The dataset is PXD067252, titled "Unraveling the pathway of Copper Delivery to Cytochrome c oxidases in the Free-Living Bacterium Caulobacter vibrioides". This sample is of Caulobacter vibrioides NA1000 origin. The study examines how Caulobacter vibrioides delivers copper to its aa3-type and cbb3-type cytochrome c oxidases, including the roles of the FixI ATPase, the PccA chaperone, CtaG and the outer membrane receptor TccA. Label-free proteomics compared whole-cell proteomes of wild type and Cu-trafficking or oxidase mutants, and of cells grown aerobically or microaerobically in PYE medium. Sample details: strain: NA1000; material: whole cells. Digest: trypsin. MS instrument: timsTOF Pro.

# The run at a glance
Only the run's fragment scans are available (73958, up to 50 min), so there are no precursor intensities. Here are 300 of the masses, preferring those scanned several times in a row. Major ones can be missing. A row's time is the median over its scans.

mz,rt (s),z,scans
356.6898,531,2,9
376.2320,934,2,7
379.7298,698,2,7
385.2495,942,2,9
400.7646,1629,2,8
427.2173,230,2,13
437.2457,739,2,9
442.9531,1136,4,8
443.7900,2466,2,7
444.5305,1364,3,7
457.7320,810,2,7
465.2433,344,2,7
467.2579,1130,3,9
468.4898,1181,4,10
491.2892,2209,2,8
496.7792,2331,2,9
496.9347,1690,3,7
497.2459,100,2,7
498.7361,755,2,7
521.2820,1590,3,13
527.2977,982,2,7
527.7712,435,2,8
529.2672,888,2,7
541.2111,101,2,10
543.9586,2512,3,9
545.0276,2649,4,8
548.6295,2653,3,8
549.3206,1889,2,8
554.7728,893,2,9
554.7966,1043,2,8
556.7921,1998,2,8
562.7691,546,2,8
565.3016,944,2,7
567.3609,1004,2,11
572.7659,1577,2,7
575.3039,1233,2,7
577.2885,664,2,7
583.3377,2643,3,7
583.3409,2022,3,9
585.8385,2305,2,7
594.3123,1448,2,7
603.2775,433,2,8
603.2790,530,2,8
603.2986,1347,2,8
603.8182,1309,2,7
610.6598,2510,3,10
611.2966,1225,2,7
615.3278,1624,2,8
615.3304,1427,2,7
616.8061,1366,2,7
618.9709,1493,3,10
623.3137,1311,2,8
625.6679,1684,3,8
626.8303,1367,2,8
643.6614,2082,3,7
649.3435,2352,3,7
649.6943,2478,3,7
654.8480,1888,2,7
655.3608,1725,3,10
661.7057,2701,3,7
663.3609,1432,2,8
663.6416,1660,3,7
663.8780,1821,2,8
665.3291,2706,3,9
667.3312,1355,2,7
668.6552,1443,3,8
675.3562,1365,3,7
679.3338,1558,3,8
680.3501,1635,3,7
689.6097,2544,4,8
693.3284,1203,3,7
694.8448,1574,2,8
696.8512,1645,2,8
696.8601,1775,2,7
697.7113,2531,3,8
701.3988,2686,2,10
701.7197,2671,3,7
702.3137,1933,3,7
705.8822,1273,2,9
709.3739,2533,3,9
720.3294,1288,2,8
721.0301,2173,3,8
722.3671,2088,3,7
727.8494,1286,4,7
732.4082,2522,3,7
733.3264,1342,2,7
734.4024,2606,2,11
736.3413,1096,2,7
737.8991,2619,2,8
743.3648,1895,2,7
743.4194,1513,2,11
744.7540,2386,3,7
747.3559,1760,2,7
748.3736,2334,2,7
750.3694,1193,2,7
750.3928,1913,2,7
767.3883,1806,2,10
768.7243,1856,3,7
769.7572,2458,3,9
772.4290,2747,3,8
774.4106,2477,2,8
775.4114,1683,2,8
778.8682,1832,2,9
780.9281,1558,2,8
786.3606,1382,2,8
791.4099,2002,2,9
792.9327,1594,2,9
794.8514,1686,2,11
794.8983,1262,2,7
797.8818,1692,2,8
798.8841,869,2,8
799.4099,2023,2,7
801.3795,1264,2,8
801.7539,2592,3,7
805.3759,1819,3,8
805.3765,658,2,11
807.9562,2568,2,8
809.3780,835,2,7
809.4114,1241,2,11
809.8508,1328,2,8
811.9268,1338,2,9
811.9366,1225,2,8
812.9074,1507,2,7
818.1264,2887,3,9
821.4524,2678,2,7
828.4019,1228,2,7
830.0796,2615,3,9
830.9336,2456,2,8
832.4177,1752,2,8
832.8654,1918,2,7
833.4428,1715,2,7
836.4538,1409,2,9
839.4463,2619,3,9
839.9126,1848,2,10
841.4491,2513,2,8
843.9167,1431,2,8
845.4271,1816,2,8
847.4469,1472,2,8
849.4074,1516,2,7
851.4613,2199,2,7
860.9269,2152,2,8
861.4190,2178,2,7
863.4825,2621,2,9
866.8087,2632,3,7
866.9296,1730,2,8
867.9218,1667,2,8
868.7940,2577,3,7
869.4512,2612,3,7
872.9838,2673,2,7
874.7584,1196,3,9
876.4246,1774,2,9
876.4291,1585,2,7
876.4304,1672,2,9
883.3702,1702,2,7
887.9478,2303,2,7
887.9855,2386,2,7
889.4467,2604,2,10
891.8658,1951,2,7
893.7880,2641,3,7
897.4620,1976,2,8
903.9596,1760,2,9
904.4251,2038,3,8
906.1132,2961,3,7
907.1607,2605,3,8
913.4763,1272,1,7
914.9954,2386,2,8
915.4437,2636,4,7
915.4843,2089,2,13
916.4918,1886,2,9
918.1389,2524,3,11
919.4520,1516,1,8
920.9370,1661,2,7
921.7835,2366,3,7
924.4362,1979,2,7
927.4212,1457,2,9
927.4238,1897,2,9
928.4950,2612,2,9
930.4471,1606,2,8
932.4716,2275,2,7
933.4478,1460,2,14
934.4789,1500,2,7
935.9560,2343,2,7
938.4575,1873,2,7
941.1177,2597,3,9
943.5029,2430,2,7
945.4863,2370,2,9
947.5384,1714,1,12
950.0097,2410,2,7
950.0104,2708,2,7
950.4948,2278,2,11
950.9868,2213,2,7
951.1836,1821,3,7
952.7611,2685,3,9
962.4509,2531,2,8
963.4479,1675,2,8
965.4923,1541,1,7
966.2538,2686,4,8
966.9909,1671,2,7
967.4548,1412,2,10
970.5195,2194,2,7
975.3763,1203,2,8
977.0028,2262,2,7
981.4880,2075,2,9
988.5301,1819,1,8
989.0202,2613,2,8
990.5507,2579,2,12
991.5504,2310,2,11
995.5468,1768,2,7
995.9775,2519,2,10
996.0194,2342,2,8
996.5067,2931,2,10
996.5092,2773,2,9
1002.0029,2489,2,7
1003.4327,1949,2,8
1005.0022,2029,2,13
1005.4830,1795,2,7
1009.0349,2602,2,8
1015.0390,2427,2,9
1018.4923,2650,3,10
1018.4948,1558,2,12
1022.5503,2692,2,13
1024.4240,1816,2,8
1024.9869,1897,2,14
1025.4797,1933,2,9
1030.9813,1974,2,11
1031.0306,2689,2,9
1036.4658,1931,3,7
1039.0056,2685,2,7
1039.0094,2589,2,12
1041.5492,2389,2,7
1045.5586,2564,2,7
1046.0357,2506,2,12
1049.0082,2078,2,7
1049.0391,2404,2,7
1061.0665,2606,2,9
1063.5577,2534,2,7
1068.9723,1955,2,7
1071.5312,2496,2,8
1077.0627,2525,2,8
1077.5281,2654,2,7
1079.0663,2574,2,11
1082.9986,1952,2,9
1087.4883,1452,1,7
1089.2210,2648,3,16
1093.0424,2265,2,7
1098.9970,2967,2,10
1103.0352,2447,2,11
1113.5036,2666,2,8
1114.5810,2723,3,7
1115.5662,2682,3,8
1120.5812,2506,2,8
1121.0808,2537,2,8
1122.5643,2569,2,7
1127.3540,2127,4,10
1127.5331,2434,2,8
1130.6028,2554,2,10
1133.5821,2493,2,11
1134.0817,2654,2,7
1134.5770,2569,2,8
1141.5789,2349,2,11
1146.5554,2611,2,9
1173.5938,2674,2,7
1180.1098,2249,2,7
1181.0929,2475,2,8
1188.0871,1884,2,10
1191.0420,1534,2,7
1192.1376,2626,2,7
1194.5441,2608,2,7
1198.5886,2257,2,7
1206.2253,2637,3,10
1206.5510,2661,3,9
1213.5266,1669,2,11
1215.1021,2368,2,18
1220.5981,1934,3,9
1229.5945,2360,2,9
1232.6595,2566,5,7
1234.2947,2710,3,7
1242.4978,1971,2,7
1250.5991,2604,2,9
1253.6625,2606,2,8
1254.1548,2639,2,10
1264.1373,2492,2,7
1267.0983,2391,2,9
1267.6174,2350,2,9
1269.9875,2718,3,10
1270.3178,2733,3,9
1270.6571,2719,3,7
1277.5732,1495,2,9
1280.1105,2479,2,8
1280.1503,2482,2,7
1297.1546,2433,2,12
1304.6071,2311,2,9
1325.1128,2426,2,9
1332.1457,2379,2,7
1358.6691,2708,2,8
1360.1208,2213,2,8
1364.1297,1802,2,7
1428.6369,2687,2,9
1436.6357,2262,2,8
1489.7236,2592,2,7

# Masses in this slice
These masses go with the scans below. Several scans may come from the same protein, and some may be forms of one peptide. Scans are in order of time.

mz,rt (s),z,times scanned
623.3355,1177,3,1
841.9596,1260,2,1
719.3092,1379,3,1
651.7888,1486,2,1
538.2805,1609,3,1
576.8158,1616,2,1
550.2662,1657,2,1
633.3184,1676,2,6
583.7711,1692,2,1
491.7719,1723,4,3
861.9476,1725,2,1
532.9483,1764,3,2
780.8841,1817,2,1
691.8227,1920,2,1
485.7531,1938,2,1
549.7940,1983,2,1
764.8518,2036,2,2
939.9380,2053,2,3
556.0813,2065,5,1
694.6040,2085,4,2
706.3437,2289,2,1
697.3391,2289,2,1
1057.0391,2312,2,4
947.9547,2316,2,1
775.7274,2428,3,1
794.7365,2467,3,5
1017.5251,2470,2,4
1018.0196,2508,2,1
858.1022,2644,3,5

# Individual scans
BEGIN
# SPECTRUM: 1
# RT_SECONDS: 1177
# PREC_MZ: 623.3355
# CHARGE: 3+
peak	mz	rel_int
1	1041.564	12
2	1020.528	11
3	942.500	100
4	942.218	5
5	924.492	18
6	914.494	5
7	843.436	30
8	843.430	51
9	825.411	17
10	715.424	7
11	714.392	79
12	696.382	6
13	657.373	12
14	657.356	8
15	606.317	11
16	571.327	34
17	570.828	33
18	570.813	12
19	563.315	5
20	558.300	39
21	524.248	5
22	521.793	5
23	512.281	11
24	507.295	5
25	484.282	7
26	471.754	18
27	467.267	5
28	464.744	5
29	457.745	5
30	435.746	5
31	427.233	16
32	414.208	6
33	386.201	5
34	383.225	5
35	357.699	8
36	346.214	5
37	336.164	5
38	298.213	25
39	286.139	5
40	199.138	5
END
Peak labels: no assignments
ID: no peptide assigned

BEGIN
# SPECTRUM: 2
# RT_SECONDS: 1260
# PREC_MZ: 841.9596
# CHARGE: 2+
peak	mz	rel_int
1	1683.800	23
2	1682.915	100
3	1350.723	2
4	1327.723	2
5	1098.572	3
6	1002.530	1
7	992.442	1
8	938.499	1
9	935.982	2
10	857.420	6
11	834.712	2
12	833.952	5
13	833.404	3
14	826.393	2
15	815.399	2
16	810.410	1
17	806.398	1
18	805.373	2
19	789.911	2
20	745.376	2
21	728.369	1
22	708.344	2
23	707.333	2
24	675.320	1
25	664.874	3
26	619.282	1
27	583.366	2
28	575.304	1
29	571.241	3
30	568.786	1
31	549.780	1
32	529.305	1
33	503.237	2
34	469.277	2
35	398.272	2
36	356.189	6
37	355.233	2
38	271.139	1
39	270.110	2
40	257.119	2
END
Peak labels:
- y5, 529.305
- y7 +SE, 745.376
- y12, 1327.723
- b3 +NAA, 257.119
- b4 +V, 356.189
- b5 +I, 469.277
- b13, 1350.723
- y10-NH3²⁺, 549.780
ID: NAAVIVNKQSEPVGTR (0.90)

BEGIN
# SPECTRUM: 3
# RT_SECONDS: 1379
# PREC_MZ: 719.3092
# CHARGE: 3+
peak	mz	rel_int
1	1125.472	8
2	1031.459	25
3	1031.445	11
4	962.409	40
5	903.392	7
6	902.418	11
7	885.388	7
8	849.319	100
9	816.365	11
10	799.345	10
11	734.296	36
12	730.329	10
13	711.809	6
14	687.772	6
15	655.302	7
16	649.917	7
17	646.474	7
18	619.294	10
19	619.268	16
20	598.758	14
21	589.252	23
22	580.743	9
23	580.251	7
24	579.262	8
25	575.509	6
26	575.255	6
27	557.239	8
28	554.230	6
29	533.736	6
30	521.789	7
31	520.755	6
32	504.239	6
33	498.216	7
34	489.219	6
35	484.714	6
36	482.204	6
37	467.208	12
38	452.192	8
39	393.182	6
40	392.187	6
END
Peak labels:
- y4, 504.239
- y5 +D, 619.268
- y6 +D, 734.296
- y7 +D, 849.319
- y8 +I, 962.409
- y9 +Y, 1125.472
- b5, 467.208
- b8 +VYS, 816.365
- b9 +S, 903.392
- b10 +Q, 1031.459
- b13²⁺ +YID, 711.809
- y9-H2O²⁺, 554.230
- b8-NH3, 799.345
- b9-H2O, 885.388
- b11-NH3²⁺, 589.252
ID: TGNGHVYSSQYIDDDEAER (0.99)

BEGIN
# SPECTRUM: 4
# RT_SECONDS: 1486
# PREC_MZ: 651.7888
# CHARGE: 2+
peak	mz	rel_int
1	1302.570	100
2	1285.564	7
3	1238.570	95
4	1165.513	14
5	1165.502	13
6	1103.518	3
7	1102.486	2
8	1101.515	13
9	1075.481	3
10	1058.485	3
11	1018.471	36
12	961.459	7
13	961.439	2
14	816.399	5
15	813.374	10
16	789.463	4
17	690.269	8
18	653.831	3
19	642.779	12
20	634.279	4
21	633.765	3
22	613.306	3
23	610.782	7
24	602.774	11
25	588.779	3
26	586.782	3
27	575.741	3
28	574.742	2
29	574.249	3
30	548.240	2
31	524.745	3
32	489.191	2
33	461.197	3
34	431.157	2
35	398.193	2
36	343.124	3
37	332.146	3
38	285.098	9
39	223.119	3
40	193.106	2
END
Peak labels:
- y4, 613.306
- y7 +FSN, 961.459
- y8 +G, 1018.471
- y9 +M(+15.99), 1165.513
- b2 +HM(+15.99), 285.098
- b4 +GF, 489.191
- b6 +SN, 690.269
- y9-CH4SO, 1101.515
- y9-H2O²⁺, 574.249
- y9-NH3²⁺, 574.742
- a4, 461.197
- prec-H2O²⁺, 642.779
- prec, 1302.570
ID: HM(+15.99)GFSNYQFR (0.99)

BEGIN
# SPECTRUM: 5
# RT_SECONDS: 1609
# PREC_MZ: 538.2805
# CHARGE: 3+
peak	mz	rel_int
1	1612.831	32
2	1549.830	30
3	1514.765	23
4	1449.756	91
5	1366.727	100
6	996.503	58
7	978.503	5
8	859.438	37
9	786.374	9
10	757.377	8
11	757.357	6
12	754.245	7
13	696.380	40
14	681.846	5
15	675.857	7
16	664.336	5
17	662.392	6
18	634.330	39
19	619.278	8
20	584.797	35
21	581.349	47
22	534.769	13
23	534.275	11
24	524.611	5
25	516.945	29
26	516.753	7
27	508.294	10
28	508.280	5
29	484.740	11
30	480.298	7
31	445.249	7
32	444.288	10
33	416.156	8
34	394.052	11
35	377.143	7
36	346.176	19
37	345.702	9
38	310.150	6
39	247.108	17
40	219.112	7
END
Peak labels:
- y4, 444.288
- y5 +H, 581.349
- y6 +D, 696.380
- y7 +Y, 859.438
- y8 +H, 996.503
- y9²⁺ +A, 534.275
- y10²⁺ +T, 584.797
- y11²⁺ +V, 634.330
- y12 +V, 1366.727
- y13²⁺ +M(+15.99), 757.377
- b2 +VM(+15.99), 247.108
- b3 +V, 346.176
- b4 +V, 445.249
- b9²⁺, 516.753
- y8-H2O, 978.503
- y13-CH4SO, 1449.756
- prec-CH4SO³⁺, 516.945
- prec, 1612.831
- int. TAH, 310.150
- int. HYD, 416.156
ID: VM(+15.99)VVTAHYDHLGVR (0.99)

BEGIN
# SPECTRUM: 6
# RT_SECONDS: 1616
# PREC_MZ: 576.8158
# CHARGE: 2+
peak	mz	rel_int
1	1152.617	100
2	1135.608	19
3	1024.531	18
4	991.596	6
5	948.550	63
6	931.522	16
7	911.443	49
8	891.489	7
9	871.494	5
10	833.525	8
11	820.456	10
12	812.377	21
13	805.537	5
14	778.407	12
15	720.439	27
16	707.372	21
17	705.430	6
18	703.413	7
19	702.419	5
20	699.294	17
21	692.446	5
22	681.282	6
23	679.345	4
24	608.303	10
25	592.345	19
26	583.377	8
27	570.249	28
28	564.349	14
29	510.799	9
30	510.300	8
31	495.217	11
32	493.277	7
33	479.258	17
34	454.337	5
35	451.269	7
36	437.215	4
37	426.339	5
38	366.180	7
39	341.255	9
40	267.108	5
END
Peak labels:
- y5, 570.249
- y6 +E, 699.294
- y7 +I, 812.377
- y8 +V, 911.443
- y9 +I, 1024.531
- b3 +KIV, 341.255
- b4 +I, 454.337
- b5 +E, 583.377
- b6 +H, 720.439
- b7 +L, 833.525
- b8 +D, 948.550
- b9²⁺ +A, 510.300
- y6-H2O, 681.282
- b6-H2O, 702.419
- b6-NH3, 703.413
- b8-NH3, 931.522
- a6, 692.446
- prec, 1152.617
- int. EH, 267.108
- int. HLDA, 437.215
- int. VIEH, 479.258
- int. IEHL, 493.277
- int. EHLD, 495.217
- b9²⁺ iso1, 510.799
ID: KIVIEHLDAD (0.99)

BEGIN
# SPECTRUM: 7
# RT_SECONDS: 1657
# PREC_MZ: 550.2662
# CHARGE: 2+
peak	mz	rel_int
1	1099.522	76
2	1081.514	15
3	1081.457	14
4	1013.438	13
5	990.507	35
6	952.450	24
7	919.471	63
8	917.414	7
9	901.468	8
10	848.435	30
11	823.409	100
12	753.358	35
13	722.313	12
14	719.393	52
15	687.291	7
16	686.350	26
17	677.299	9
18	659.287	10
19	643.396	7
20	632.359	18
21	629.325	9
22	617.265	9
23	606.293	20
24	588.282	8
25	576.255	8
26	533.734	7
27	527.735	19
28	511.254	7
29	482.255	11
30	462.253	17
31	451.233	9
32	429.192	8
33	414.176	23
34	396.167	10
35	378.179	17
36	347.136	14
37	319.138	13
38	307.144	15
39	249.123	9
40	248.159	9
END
Peak labels:
- y2 +TK, 248.159
- y4 +SF, 482.255
- y5 +F, 629.325
- y6 +G, 686.350
- y7 +H, 823.409
- y8 +E, 952.450
- b3 +FEH, 414.176
- b3-H2O, 396.167
- b6-H2O, 687.291
- a2, 249.123
- prec, 1099.522
ID: FEHGFSFTK (0.99)

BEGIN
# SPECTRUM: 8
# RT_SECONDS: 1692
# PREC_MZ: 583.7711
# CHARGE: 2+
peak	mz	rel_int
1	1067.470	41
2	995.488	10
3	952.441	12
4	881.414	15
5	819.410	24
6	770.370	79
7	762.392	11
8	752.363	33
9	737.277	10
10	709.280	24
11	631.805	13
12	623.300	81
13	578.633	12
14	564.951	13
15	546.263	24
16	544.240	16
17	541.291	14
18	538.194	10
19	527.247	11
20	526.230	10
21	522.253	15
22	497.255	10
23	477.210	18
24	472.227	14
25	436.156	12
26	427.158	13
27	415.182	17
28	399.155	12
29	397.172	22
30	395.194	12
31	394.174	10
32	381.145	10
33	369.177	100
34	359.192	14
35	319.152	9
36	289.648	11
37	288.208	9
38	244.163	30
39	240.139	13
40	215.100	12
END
Peak labels:
- y2 +PK, 244.163
- y3 +D, 359.192
- y4 +Y, 522.253
- y5 +T, 623.300
- y6 +F, 770.370
- y7 +E(-18.01), 881.414
- y8 +A, 952.441
- y9 +D, 1067.470
- b2 +VD, 215.100
- b4 +AE(-18.01), 397.172
- b5 +F, 544.240
- y6-H2O, 752.363
- b5-H2O, 526.230
- a4, 369.177
ID: VDAE(-18.01)FTYDPK (0.90)

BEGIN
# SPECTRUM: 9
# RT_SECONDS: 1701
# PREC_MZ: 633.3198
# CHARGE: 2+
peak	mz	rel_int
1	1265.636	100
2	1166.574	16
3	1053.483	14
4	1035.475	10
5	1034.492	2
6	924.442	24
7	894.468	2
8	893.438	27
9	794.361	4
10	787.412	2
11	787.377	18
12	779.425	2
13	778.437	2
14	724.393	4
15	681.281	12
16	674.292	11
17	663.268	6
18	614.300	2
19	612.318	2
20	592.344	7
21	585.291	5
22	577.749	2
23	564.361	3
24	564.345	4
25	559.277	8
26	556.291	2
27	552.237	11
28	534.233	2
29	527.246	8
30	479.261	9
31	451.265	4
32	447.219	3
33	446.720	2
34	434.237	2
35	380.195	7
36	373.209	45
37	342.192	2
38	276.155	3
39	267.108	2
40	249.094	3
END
Peak labels:
- y2 +EK, 276.155
- y3 +P, 373.209
- y5 +AD, 559.277
- y6 +D, 674.292
- y7 +L, 787.377
- y8 +H, 924.442
- y9 +E, 1053.483
- y9²⁺, 527.246
- y10 +I, 1166.574
- b4, 479.261
- b5 +L, 592.344
- b8 +DAD, 893.438
- b8²⁺, 447.219
- y9-H2O, 1035.475
- a4, 451.265
- prec, 1265.636
- int. EH, 267.108
- int. IEH, 380.195
ID: VIEHLDADPEK (0.99)

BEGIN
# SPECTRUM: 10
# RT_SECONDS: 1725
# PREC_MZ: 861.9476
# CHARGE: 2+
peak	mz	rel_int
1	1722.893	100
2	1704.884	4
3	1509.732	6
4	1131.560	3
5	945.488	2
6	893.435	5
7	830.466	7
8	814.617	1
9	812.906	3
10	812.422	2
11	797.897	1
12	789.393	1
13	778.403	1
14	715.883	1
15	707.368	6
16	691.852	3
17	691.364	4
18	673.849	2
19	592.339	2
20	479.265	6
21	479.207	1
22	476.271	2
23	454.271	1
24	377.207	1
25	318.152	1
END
Against scan 9, this peptide measures about 457.26 Da heavier. Shared peaks include scan 9's b4, b5 and b8. Shifted by that mass: scan 9's y3 to 830.466 (y7 here), y6 to 1131.560 (y10 here).
Peak labels:
- y3 +TEK, 377.207
- y4 +V, 476.271
- y7 +PEK, 830.466
- y8 +D, 945.488
- y10 +DA, 1131.560
- y12²⁺ +HL, 691.364
- y14²⁺ +IE, 812.422
- b4, 479.265
- b5 +L, 592.339
- b6 +D, 707.368
- b7 +A, 778.403
- b8 +D, 893.435
- b12²⁺, 673.849
- prec, 1722.893
ID: VIEHLDADPEKVTEK (0.99)

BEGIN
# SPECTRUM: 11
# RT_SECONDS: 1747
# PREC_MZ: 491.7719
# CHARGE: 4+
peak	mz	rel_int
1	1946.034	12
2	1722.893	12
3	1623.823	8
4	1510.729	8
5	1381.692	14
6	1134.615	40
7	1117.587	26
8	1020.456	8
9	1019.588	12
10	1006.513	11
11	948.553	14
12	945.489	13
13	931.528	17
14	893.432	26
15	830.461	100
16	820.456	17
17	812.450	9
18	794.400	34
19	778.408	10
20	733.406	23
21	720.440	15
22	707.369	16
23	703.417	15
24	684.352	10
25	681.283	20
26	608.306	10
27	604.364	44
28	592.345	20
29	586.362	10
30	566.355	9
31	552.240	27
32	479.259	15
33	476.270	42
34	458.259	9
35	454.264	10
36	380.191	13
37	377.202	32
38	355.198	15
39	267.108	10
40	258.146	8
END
Relative to scan 10, this peptide measures about 241.18 Da heavier. The peaks in common include that scan's y3, y4, y7 and y8. Shifted by that mass: scan 10's b4 to 720.440 (b6 here), b6 to 948.553 (b8 here), b7 to 1019.588 (b9 here), b8 to 1134.615 (b10 here).
Peak labels:
- y3 +TEK, 377.202
- y4 +V, 476.270
- y5 +K, 604.364
- y6 +E, 733.406
- y7 +P, 830.461
- y8 +D, 945.489
- y12, 1381.692
- y13 +E, 1510.729
- y14 +I, 1623.823
- y15 +V, 1722.893
- b6, 720.440
- b8 +LD, 948.553
- b9 +A, 1019.588
- b10 +D, 1134.615
- y2-H2O, 258.146
- y4-H2O, 458.259
- y5-H2O, 586.362
- y7-H2O, 812.450
- b5-NH3, 566.355
- b6-NH3, 703.417
- b8-NH3, 931.528
- b10-NH3, 1117.587
- int. EH, 267.108
- int. PEK, 355.198
- int. IEH, 380.191
- int. PEKV, 454.264
- int. VIEH, 479.259
- int. PEKVTE, 684.352
ID: KIVIEHLDADPEKVTEK (0.99)

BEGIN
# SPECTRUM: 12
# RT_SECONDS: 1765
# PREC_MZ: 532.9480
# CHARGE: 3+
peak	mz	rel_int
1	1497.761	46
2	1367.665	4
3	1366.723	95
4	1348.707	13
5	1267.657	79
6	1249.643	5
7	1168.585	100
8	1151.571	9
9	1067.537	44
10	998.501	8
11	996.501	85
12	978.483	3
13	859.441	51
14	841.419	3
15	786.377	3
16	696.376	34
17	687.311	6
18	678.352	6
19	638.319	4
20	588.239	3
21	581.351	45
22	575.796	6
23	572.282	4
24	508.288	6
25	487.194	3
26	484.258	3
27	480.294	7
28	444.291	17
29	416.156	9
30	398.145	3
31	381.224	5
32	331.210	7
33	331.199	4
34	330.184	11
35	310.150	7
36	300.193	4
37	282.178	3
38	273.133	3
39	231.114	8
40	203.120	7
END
Against scan 5, this peptide measures about 16.00 Da lighter. Shared peaks include scan 5's y4, y5, y6, y7, y8 and y12. Shifted by that mass: scan 5's b2 to 231.114, b3 to 330.184.
Peak labels:
- y3 +GVR, 331.210
- y4 +L, 444.291
- y5 +H, 581.351
- y6 +D, 696.376
- y7 +Y, 859.441
- y8 +H, 996.501
- y9 +A, 1067.537
- y10 +T, 1168.585
- y11 +V, 1267.657
- y12 +V, 1366.723
- y13 +M, 1497.761
- b2 +VM, 231.114
- b3 +V, 330.184
- y8-H2O, 978.483
- y10-H2O²⁺, 575.796
- y11-H2O, 1249.643
- y12-H2O, 1348.707
- a2, 203.120
- int. VVT-H2O, 282.178
- int. VVT, 300.193
- int. TAH, 310.150
- int. HYD, 416.156
- int. AHYD, 487.194
ID: VMVVTAHYDHLGVR (0.99)

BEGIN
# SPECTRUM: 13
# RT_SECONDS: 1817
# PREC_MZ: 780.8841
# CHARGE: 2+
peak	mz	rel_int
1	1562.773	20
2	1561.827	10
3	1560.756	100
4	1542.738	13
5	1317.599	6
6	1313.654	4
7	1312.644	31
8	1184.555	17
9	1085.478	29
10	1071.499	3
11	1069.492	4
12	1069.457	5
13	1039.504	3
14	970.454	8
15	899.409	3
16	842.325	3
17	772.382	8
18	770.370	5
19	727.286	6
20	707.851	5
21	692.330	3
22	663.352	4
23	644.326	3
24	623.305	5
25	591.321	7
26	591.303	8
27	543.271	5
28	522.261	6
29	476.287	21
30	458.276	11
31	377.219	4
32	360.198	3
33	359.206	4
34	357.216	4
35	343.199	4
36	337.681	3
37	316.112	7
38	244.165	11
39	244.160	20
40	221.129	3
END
Against scan 8, the neutral mass is about 394.23 Da heavier. Shared peaks include that scan's y2, y4, y5 and y6.
Peak labels:
- y2 +PK, 244.165
- y4 +YD, 522.261
- y5 +T, 623.305
- y6 +F, 770.370
- y7 +E, 899.409
- y8 +A, 970.454
- y9 +D, 1085.478
- y10 +V, 1184.555
- y11 +K, 1312.644
- b3 +FTK, 377.219
- b4 +V, 476.287
- b5 +D, 591.321
- b9, 1039.504
- b11 +YD, 1317.599
- b3-H2O, 359.206
- b4-H2O, 458.276
- a2, 221.129
- prec, 1560.756
- int. DAE, 316.112
- int. KVD, 343.199
- y11 iso1, 1313.654
ID: FTKVDAEFTYDPK (0.99)

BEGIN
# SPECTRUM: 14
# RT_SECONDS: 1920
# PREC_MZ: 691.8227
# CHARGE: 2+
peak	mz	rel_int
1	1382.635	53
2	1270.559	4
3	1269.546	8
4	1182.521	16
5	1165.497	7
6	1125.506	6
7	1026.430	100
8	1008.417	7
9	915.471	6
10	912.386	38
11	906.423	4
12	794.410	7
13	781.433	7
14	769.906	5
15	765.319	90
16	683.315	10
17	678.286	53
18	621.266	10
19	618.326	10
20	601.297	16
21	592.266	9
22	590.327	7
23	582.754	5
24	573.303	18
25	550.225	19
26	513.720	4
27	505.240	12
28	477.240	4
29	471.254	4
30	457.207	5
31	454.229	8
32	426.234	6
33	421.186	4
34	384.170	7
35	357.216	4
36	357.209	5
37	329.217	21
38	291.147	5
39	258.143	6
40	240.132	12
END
Peak labels:
- y3 +MDR, 421.186
- y4 +E, 550.225
- y5 +A, 621.266
- y6 +G, 678.286
- y7 +S, 765.319
- y8 +F, 912.386
- y9 +N, 1026.430
- y9²⁺, 513.720
- y10 +V, 1125.506
- y11 +G, 1182.521
- y12 +S, 1269.546
- b3 +LSG, 258.143
- b4 +V, 357.216
- b5 +N, 471.254
- b6 +F, 618.326
- y9-H2O, 1008.417
- y11-NH3, 1165.497
- y11-H2O²⁺, 582.754
- b3-H2O, 240.132
- b5-NH3, 454.229
- b6-NH3, 601.297
- a4, 329.217
- a6, 590.327
- prec-NH3²⁺, 683.315
- prec, 1382.635
- y12 iso1, 1270.559
ID: LSGVNFSGAEMDR (0.99)

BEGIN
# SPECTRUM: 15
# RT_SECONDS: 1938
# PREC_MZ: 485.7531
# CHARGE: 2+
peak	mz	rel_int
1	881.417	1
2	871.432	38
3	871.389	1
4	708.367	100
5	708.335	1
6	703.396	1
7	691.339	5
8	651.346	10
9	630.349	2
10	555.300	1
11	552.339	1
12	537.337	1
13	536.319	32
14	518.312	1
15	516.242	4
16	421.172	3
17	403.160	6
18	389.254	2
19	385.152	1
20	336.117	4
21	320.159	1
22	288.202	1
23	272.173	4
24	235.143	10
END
Peak labels:
- y2 +LR, 288.202
- y3 +T, 389.254
- y4 +F, 536.319
- y5 +D, 651.346
- y6 +G, 708.367
- y7 +Y, 871.432
- b3 +VYG, 320.159
- y4-H2O, 518.312
- y6-NH3, 691.339
- a2, 235.143
- int. YGD, 336.117
- int. GDFT, 421.172
ID: VYGDFTLR (0.99)

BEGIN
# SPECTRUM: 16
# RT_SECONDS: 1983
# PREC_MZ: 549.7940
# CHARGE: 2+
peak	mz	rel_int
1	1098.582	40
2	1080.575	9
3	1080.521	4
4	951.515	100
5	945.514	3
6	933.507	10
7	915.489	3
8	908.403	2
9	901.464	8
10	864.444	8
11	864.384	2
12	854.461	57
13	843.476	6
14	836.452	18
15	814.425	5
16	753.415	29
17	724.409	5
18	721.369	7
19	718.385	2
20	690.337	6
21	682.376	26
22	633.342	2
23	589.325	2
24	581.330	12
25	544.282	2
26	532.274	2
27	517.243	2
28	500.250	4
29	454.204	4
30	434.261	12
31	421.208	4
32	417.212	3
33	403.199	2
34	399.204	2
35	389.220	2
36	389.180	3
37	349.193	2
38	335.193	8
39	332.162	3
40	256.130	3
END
Peak labels:
- y3 +STK, 335.193
- y4 +V, 434.261
- y5 +F, 581.330
- y6 +T, 682.376
- y7 +A, 753.415
- y8 +T, 854.461
- y9 +P, 951.515
- b4, 417.212
- y8-H2O, 836.452
- y9-H2O, 933.507
- b4-H2O, 399.204
- b5-H2O, 500.250
- a4, 389.220
- prec, 1098.582
- int. TATF, 421.208
ID: FPTATFVSTK (0.99)

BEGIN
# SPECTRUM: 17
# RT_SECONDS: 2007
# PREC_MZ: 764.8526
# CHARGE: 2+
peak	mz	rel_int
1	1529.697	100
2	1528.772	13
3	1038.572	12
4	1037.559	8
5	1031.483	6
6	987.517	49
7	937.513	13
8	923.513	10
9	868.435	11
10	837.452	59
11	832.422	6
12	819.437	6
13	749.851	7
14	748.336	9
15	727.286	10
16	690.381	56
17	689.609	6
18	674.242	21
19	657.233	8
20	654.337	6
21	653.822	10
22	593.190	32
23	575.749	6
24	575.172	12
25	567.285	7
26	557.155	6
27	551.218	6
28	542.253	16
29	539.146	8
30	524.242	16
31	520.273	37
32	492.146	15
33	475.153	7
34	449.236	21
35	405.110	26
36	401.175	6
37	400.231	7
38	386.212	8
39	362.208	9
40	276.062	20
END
Peak labels:
- y3 +NTK, 362.208
- y4 +S, 449.236
- y5 +A, 520.273
- y7 +GI, 690.381
- y8 +F, 837.452
- y10 +TV, 1037.559
- b2 +C(+57.02)D, 276.062
- b3 +E, 405.110
- b4 +S, 492.146
- b5 +T, 593.190
- y8-H2O, 819.437
- b5-H2O, 575.172
- b6-H2O, 674.242
ID: C(+57.02)DESTVFGIASNTK (0.99)

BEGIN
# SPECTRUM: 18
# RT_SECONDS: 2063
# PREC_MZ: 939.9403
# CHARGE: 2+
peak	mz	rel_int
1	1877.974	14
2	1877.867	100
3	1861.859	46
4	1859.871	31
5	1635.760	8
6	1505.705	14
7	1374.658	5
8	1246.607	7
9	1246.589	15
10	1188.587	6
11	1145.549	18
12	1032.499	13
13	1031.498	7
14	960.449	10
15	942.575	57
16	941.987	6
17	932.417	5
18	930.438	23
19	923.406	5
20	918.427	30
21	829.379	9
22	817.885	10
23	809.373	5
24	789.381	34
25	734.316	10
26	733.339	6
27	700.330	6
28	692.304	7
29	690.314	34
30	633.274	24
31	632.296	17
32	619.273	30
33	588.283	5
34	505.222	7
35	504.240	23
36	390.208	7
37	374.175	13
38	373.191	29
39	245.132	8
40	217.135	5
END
Peak labels:
- y4, 390.208
- y6 +DN, 619.273
- y7 +A, 690.314
- y8 +V, 789.381
- y9 +E, 918.427
- y10 +L, 1031.498
- y11 +N, 1145.549
- y12 +T, 1246.607
- y14 +MQ, 1505.705
- b2 +MI, 245.132
- b3 +Q, 373.191
- b4 +M, 504.240
- b5 +Q, 632.296
- b6 +T, 733.339
- b8 +NL, 960.449
- b10 +EV, 1188.587
- b12 +AD, 1374.658
- b7-H2O, 829.379
- a2, 217.135
- prec-H2O²⁺, 930.438
- y10 iso1, 1032.499
ID: MIQMQTNLEVADNSGAR with an M+1 precursor (0.75) or MIQ(+0.98)MQTNLEVADNSGAR (0.10)

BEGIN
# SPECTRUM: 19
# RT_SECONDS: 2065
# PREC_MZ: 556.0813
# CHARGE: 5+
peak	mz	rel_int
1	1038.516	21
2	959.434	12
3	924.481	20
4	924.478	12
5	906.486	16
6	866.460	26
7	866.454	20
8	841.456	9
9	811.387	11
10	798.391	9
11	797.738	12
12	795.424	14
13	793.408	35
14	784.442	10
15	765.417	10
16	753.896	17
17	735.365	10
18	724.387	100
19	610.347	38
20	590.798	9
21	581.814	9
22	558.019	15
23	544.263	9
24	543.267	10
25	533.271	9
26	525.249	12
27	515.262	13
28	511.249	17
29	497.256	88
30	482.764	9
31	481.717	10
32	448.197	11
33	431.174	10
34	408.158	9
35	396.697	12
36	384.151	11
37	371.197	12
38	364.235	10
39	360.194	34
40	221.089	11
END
Peak labels:
- y3 +NAR, 360.194
- y4 +H, 497.256
- y5 +L, 610.347
- y6 +N, 724.387
- y7 +A, 795.424
- y8 +A, 866.460
- y10 +N(+0.98)G, 1038.516
- b11²⁺, 590.798
- y10-NH3²⁺, 511.249
- int. LLH, 364.235
ID: MAGKPAC(+57.02)TLLHLGPGYAN(+0.98)GAANLHNAR (0.70)

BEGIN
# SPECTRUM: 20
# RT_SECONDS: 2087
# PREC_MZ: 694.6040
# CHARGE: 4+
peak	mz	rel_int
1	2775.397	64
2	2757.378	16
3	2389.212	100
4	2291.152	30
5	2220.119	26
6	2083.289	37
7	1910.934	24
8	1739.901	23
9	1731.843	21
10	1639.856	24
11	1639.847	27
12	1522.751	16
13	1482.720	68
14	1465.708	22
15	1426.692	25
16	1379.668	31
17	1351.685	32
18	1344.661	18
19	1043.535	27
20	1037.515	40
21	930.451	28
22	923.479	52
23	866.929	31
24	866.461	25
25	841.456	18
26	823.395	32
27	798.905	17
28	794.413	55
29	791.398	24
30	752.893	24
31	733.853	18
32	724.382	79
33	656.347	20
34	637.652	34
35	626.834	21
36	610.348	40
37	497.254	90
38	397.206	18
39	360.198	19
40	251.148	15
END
Peak labels:
- y3 +NAR, 360.198
- y4 +H, 497.254
- y5 +L, 610.348
- y6 +N, 724.382
- y8 +AA, 866.461
- y9 +G, 923.479
- y10 +N, 1037.515
- y15, 1482.720
- y17²⁺ +HL, 866.929
- y21, 2220.119
- y22 +A, 2291.152
- b9, 930.451
- b10 +L, 1043.535
- b15²⁺, 752.893
- y15-NH3, 1465.708
- prec, 2775.397
- int. LH, 251.148
- int. PAC(+57.02)TLL, 656.347
ID: MAGKPAC(+57.02)TLLHLGPGYANGAANLHNAR (0.99)

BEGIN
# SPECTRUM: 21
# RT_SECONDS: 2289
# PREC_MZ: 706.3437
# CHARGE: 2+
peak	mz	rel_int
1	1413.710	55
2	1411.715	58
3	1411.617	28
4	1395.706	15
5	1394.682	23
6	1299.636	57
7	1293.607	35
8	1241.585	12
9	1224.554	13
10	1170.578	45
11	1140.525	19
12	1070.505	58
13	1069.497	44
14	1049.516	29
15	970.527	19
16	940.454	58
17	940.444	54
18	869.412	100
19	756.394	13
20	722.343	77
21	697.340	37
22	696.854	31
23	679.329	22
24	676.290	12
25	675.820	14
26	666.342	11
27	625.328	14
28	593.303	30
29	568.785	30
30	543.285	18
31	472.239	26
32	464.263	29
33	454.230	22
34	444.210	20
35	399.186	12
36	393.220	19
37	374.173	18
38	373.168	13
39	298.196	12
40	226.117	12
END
Peak labels:
- y3 +FAR, 393.220
- y4 +A, 464.263
- y5 +E, 593.303
- y6 +E, 722.343
- y7 +F, 869.412
- y8 +A, 940.454
- y9 +E, 1069.497
- y10 +A, 1140.525
- y11 +T, 1241.585
- b5, 472.239
- b6 +A, 543.285
- y11-NH3, 1224.554
- b5-H2O, 454.230
- prec-H2O²⁺, 697.340
- int. ATAE, 373.168
- y9 iso1, 1070.505
ID: VATAEAFEEAFAR (0.99)

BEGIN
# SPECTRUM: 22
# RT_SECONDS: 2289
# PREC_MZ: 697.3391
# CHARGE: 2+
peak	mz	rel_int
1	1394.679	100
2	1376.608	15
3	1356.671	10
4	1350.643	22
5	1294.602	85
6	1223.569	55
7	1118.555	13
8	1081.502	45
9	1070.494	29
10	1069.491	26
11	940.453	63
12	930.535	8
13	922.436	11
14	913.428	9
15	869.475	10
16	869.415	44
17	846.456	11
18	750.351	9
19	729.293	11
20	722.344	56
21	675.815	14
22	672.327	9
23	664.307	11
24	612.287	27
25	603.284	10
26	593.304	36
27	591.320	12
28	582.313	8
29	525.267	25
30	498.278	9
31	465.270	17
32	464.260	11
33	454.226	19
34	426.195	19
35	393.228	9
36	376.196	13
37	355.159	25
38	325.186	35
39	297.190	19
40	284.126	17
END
Compared with scan 21, this peptide measures about 18.01 Da lighter. Shared peaks include scan 21's y3, y4, y5, y6, y7, y8 and y9. Moved by the same mass: that scan's b5 to 454.226, b6 to 525.267, y11 to 1223.569.
Peak labels:
- y3 +FAR, 393.228
- y4 +A, 464.260
- y5 +E, 593.304
- y6 +E, 722.344
- y7 +F, 869.415
- y8 +A, 940.453
- y9 +E, 1069.491
- y11 +T(-18.01)A, 1223.569
- y11²⁺, 612.287
- y12 +A, 1294.602
- b4, 325.186
- b5 +E, 454.226
- b6 +A, 525.267
- b7 +F, 672.327
- y3-NH3, 376.196
- y8-H2O, 922.436
- y11-H2O²⁺, 603.284
- a4, 297.190
- int. T(-18.01)AE, 284.126
- int. AT(-18.01)AE, 355.159
- y9 iso1, 1070.494
ID: VAT(-18.01)AEAFEEAFAR (0.85)

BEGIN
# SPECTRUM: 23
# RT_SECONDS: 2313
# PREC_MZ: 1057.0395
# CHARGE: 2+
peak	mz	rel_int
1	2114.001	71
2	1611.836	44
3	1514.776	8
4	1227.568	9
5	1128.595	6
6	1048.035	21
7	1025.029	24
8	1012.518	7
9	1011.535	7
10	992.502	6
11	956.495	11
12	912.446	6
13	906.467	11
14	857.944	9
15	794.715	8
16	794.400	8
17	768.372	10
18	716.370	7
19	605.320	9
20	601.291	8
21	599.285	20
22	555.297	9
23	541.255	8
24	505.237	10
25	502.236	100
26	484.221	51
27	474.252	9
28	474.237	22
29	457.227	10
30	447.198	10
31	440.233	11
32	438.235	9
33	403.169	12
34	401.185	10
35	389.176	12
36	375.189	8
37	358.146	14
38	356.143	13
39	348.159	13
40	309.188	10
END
Peak labels:
- y12, 1128.595
- y16, 1514.776
- y17 +P, 1611.836
- y19²⁺ +VT, 906.467
- b4, 401.185
- b5 +T, 502.236
- b6 +P, 599.285
- b5-CH4SO, 438.235
- b5-H2O, 484.221
- a5, 474.237
- prec-CH4SO²⁺, 1025.029
- prec-H2O²⁺, 1048.035
- int. M(+15.99)VT, 348.159
ID: GPM(+15.99)VTPPAFAAPDAASVEAVAK (0.60)

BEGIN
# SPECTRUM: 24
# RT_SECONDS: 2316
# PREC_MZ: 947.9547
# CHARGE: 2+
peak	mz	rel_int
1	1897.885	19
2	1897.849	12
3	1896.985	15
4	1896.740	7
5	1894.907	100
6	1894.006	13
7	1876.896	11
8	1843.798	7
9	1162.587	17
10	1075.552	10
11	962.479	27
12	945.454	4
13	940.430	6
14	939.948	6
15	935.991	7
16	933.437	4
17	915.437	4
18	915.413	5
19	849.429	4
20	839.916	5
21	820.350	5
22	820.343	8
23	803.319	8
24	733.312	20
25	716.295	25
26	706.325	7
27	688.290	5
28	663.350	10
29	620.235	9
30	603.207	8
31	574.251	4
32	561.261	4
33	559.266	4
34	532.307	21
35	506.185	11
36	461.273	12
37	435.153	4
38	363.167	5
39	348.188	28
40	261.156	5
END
Peak labels:
- y2 +NK, 261.156
- y3 +S, 348.188
- y4 +L, 461.273
- y5 +A, 532.307
- y6 +M, 663.350
- y9 +NNA, 962.479
- y10 +I, 1075.552
- y11 +S, 1162.587
- b5, 506.185
- b6 +N, 620.235
- b7 +L, 733.312
- b8 +S, 820.350
- b9 +I, 933.437
- y9-NH3, 945.454
- b6-NH3, 603.207
- b7-NH3, 716.295
- b8-NH3, 803.319
- b9-H2O, 915.413
- prec, 1894.907
- int. GDFD, 435.153
ID: AGDFDNLSINNAMALSNK (0.99)

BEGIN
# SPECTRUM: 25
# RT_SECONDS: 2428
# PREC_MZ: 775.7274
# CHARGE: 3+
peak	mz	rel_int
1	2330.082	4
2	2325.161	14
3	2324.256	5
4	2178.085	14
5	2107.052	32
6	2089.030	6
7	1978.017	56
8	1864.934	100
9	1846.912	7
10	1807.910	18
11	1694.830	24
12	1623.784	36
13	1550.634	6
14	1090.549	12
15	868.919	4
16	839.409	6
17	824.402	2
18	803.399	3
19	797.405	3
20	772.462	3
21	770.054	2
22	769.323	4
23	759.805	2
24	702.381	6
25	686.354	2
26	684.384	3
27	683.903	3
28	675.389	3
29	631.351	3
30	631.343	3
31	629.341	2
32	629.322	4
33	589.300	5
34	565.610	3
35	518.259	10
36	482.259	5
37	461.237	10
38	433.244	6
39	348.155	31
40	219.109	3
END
Against scan 7, this peptide measures about 1225.64 Da heavier. The peaks in common include scan 7's y4, y5 and y6. Moved by the same mass: that scan's y8 to 2178.085 (y20 here).
Peak labels:
- y4, 482.259
- y5 +F, 629.322
- y6 +G, 686.354
- y14, 1623.784
- y15 +A, 1694.830
- y16 +L, 1807.910
- y17 +G, 1864.934
- y18 +I, 1978.017
- y19 +E, 2107.052
- y20 +A, 2178.085
- b2 +FA, 219.109
- b3 +E, 348.155
- b4 +I, 461.237
- b5 +G, 518.259
- b6 +L, 631.343
- b7 +A, 702.381
- y14-H2O²⁺, 803.399
- y15-NH3²⁺, 839.409
- y17-H2O, 1846.912
- y19-H2O, 2089.030
- a4, 433.244
- prec-NH3³⁺, 770.054
- prec, 2325.161
ID: FAEIGLAPVGDRFEHGFSFTK (0.99)

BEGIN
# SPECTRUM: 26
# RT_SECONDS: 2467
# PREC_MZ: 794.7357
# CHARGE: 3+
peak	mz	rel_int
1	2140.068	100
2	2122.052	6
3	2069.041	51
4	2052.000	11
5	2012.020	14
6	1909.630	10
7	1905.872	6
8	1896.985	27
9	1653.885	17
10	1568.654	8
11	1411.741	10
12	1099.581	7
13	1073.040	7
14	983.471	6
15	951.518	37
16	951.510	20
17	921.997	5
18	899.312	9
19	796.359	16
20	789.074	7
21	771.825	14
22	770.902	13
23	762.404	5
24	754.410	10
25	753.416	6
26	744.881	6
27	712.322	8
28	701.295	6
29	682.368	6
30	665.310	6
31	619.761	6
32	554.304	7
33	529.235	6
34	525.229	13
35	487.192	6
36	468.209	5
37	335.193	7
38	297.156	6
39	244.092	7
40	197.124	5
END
Against scan 16, this peptide measures about 1283.61 Da heavier. The peaks in common include scan 16's y3, y6, y7 and y9.
Peak labels:
- y3 +STK, 335.193
- y6 +TFV, 682.368
- y7 +A, 753.416
- y9 +PT, 951.518
- y13, 1411.741
- y14²⁺ +E, 770.902
- y15 +L, 1653.885
- y17 +GW, 1896.985
- y18 +D, 2012.020
- y19 +G, 2069.041
- y20 +A, 2140.068
- y14-NH3²⁺, 762.404
- y19-NH3, 2052.000
- y20-H2O, 2122.052
- b5-H2O, 468.209
- b6-H2O, 525.229
- prec-NH3³⁺, 789.074
- int. AGD, 244.092
ID: ELAGDGWLEANKFPTATFVSTK (0.99)

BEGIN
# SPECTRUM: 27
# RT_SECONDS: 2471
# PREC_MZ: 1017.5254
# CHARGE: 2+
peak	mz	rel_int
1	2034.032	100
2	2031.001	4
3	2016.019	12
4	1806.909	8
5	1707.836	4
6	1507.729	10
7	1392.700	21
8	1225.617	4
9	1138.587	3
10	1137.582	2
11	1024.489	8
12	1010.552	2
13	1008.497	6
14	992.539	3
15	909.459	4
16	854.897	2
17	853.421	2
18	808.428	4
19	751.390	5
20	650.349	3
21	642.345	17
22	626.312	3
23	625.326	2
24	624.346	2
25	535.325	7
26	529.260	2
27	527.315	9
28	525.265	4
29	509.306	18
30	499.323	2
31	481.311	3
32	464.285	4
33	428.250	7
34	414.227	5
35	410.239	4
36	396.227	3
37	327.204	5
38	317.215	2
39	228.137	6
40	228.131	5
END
Peak labels:
- y3 +GLK, 317.215
- y4 +F, 464.285
- y5 +A, 535.325
- y6 +D, 650.349
- y7 +T, 751.390
- y8 +G, 808.428
- y9 +T, 909.459
- y10 +D, 1024.489
- y11 +I, 1137.582
- y14 +PAS, 1392.700
- y15 +D, 1507.729
- y17 +TV, 1707.836
- y18 +V, 1806.909
- b2 +IN, 228.137
- b3 +V, 327.204
- b4 +T, 428.250
- b5 +V, 527.315
- b6 +D, 642.345
- b10, 1010.552
- b4-H2O, 410.239
- b5-H2O, 509.306
- b6-H2O, 624.346
- b6-NH3, 625.326
- b10-H2O, 992.539
- a5, 499.323
- prec, 2034.032
ID: INVTVDPASIDTGTDAFGLK (0.99)

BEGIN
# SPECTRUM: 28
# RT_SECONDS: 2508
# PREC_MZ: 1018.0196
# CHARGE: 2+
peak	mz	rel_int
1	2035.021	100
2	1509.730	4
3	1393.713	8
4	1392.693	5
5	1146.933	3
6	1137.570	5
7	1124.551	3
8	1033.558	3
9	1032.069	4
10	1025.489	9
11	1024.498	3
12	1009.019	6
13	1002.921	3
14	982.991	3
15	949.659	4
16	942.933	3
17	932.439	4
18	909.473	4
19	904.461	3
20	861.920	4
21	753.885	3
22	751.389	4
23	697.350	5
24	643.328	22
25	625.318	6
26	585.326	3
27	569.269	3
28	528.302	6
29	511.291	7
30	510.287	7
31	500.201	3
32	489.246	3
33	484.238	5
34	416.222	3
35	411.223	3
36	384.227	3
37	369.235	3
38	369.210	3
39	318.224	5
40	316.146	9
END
Compared with scan 27, this peptide measures about 0.99 Da heavier. Recurring here: scan 27's y7, y9, y10, y11 and y14. Moved by the same mass: scan 27's b5 to 528.302, b6 to 643.328.
Peak labels:
- y7, 751.389
- y9 +TG, 909.473
- y10 +D, 1024.498
- y11 +I, 1137.570
- y14 +PAS, 1392.693
- b5, 528.302
- b6 +D, 643.328
- b4-H2O, 411.223
- b5-H2O, 510.287
- b6-H2O, 625.318
- prec-H2O²⁺, 1009.019
- prec, 2035.021
- int. PASI, 369.210
- int. PASID, 484.238
ID: IN(+0.98)VTVDPASIDTGTDAFGLK (0.80)

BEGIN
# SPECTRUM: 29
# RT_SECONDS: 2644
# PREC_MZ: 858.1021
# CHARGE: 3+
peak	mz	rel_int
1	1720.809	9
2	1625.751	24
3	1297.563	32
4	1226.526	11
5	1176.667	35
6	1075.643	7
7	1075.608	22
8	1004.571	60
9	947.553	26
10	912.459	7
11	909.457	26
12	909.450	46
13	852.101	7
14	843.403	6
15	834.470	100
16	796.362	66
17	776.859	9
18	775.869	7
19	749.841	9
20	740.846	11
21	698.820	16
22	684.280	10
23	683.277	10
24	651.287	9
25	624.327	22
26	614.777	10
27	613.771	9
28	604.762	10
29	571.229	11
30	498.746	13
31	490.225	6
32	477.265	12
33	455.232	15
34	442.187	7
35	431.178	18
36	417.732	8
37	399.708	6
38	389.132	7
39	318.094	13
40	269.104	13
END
Peak labels:
- y4, 477.265
- y5 +F, 624.327
- y7 +PI, 834.470
- y7²⁺, 417.732
- y8 +L, 947.553
- y9 +G, 1004.571
- y10 +A, 1075.608
- y11 +T, 1176.667
- b2 +HM, 269.104
- b6, 683.277
- b7 +I, 796.362
- b8 +I, 909.450
- b8²⁺, 455.232
- b9²⁺ +S, 498.746
- b11 +DD, 1226.526
- b11²⁺, 613.771
- b12 +A, 1297.563
- b13²⁺ +V, 698.820
- b16 +TAG, 1625.751
- b11-H2O²⁺, 604.762
- b15-H2O²⁺, 775.869
- b17-H2O, 1720.809
- prec-H2O³⁺, 852.101
- int. SDD, 318.094
- int. ISDD, 431.178
ID: HMPTDTIISDDAVTAGLPIFTQTK (0.99)

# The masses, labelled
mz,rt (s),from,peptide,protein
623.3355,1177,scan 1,unknown,-
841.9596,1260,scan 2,NAAVIVNKQSEPVGTR,rplN
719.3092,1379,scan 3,TGNGHVYSSQYIDDDEAER,Tryptophan halogenase superfamily protein (A0A0H3C7I5)
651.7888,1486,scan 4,HM(+15.99)GFSNYQFR,YceI-family periplasmic protein (A0A0H3CBR8)
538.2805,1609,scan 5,VM(+15.99)VVTAHYDHLGVR,Aminopeptidase (A0A0H3CB14)
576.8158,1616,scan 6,KIVIEHLDAD,acpP
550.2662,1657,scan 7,FEHGFSFTK,Aminopeptidase (A0A0H3CB14)
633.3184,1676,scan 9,VIEHLDADPEK,acpP
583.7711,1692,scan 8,VDAE(-18.01)FTYDPK,YceI-family periplasmic protein (A0A0H3CBR8)
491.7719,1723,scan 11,KIVIEHLDADPEKVTEK,acpP
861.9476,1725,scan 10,VIEHLDADPEKVTEK,acpP
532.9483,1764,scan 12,VMVVTAHYDHLGVR,Aminopeptidase (A0A0H3CB14)
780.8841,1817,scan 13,FTKVDAEFTYDPK,YceI-family periplasmic protein (A0A0H3CBR8)
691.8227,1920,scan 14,LSGVNFSGAEMDR,Pentapeptide repeat protein (A0A0H3C9J2)
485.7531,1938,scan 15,VYGDFTLR,YceI-family periplasmic protein (A0A0H3CBR8)
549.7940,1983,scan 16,FPTATFVSTK,YceI-family periplasmic protein (A0A0H3CBR8)
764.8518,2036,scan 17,C(+57.02)DESTVFGIASNTK,Beta-lactamase family protein (A0A0H3CE61)
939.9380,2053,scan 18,MIQMQTNLEVADNSGAR with an M+1 precursor (uncertain),rplN
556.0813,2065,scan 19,MAGKPAC(+57.02)TLLHLGPGYAN(+0.98)GAANLHNAR (uncertain),"Acetolactate synthase (A0A0H3C5S6), if the peptide is right"
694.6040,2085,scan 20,MAGKPAC(+57.02)TLLHLGPGYANGAANLHNAR,Acetolactate synthase (A0A0H3C5S6)
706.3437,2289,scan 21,VATAEAFEEAFAR,Acetolactate synthase (A0A0H3C5S6)
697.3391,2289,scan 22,VAT(-18.01)AEAFEEAFAR,Acetolactate synthase (A0A0H3C5S6)
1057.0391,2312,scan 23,GPM(+15.99)VTPPAFAAPDAASVEAVAK (uncertain),"Acetolactate synthase (A0A0H3C5S6), if the peptide is right"
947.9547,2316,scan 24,AGDFDNLSINNAMALSNK,Tryptophan halogenase superfamily protein (A0A0H3C7I5)
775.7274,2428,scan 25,FAEIGLAPVGDRFEHGFSFTK,Aminopeptidase (A0A0H3CB14)
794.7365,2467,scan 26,ELAGDGWLEANKFPTATFVSTK,YceI-family periplasmic protein (A0A0H3CBR8)
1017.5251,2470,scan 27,INVTVDPASIDTGTDAFGLK,YceI-family periplasmic protein (A0A0H3CBR8)
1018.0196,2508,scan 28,IN(+0.98)VTVDPASIDTGTDAFGLK (uncertain),"YceI-family periplasmic protein (A0A0H3CBR8), if the peptide is right"
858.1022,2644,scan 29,HMPTDTIISDDAVTAGLPIFTQTK,Acetolactate synthase (A0A0H3C5S6)

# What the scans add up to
- Scans 2 and 18: 2 peptides of Large ribosomal subunit protein uL14 (rplN, B8H4E4). These scans cover residues 1-17 and 82-97 of its 122 residues.
- Scans 3 and 24: 2 peptides of Tryptophan halogenase superfamily protein (CCNA_01831, A0A0H3C7I5). These scans cover residues 121-138 and 278-296 of its 507 residues.
- Scans 4, 8, 13, 15, 16, 26 and 27: 7 peptides of YceI-family periplasmic protein (CCNA_03503, A0A0H3CBR8). These scans cover residues 59-81, 88-107, 111-132 and 143-150 of its 213 residues. Scan 28 may belong here too.
- Scans 5, 7, 12 and 25: 3 peptides of Aminopeptidase (CCNA_02588, A0A0H3CB14). These scans cover residues 63-83 and 106-119 of its 309 residues.
- Scans 6, 9, 10 and 11: 4 peptides of Acyl carrier protein (acpP, B8GVP4). These scans cover residues 10-26 of its 78 residues.
- Scans 20, 21, 22 and 29: 3 peptides of Acetolactate synthase (CCNA_00397, A0A0H3C5S6). These scans cover residues 61-87, 347-370 and 486-498 of its 512 residues. Scans 19 and 23 may belong here too.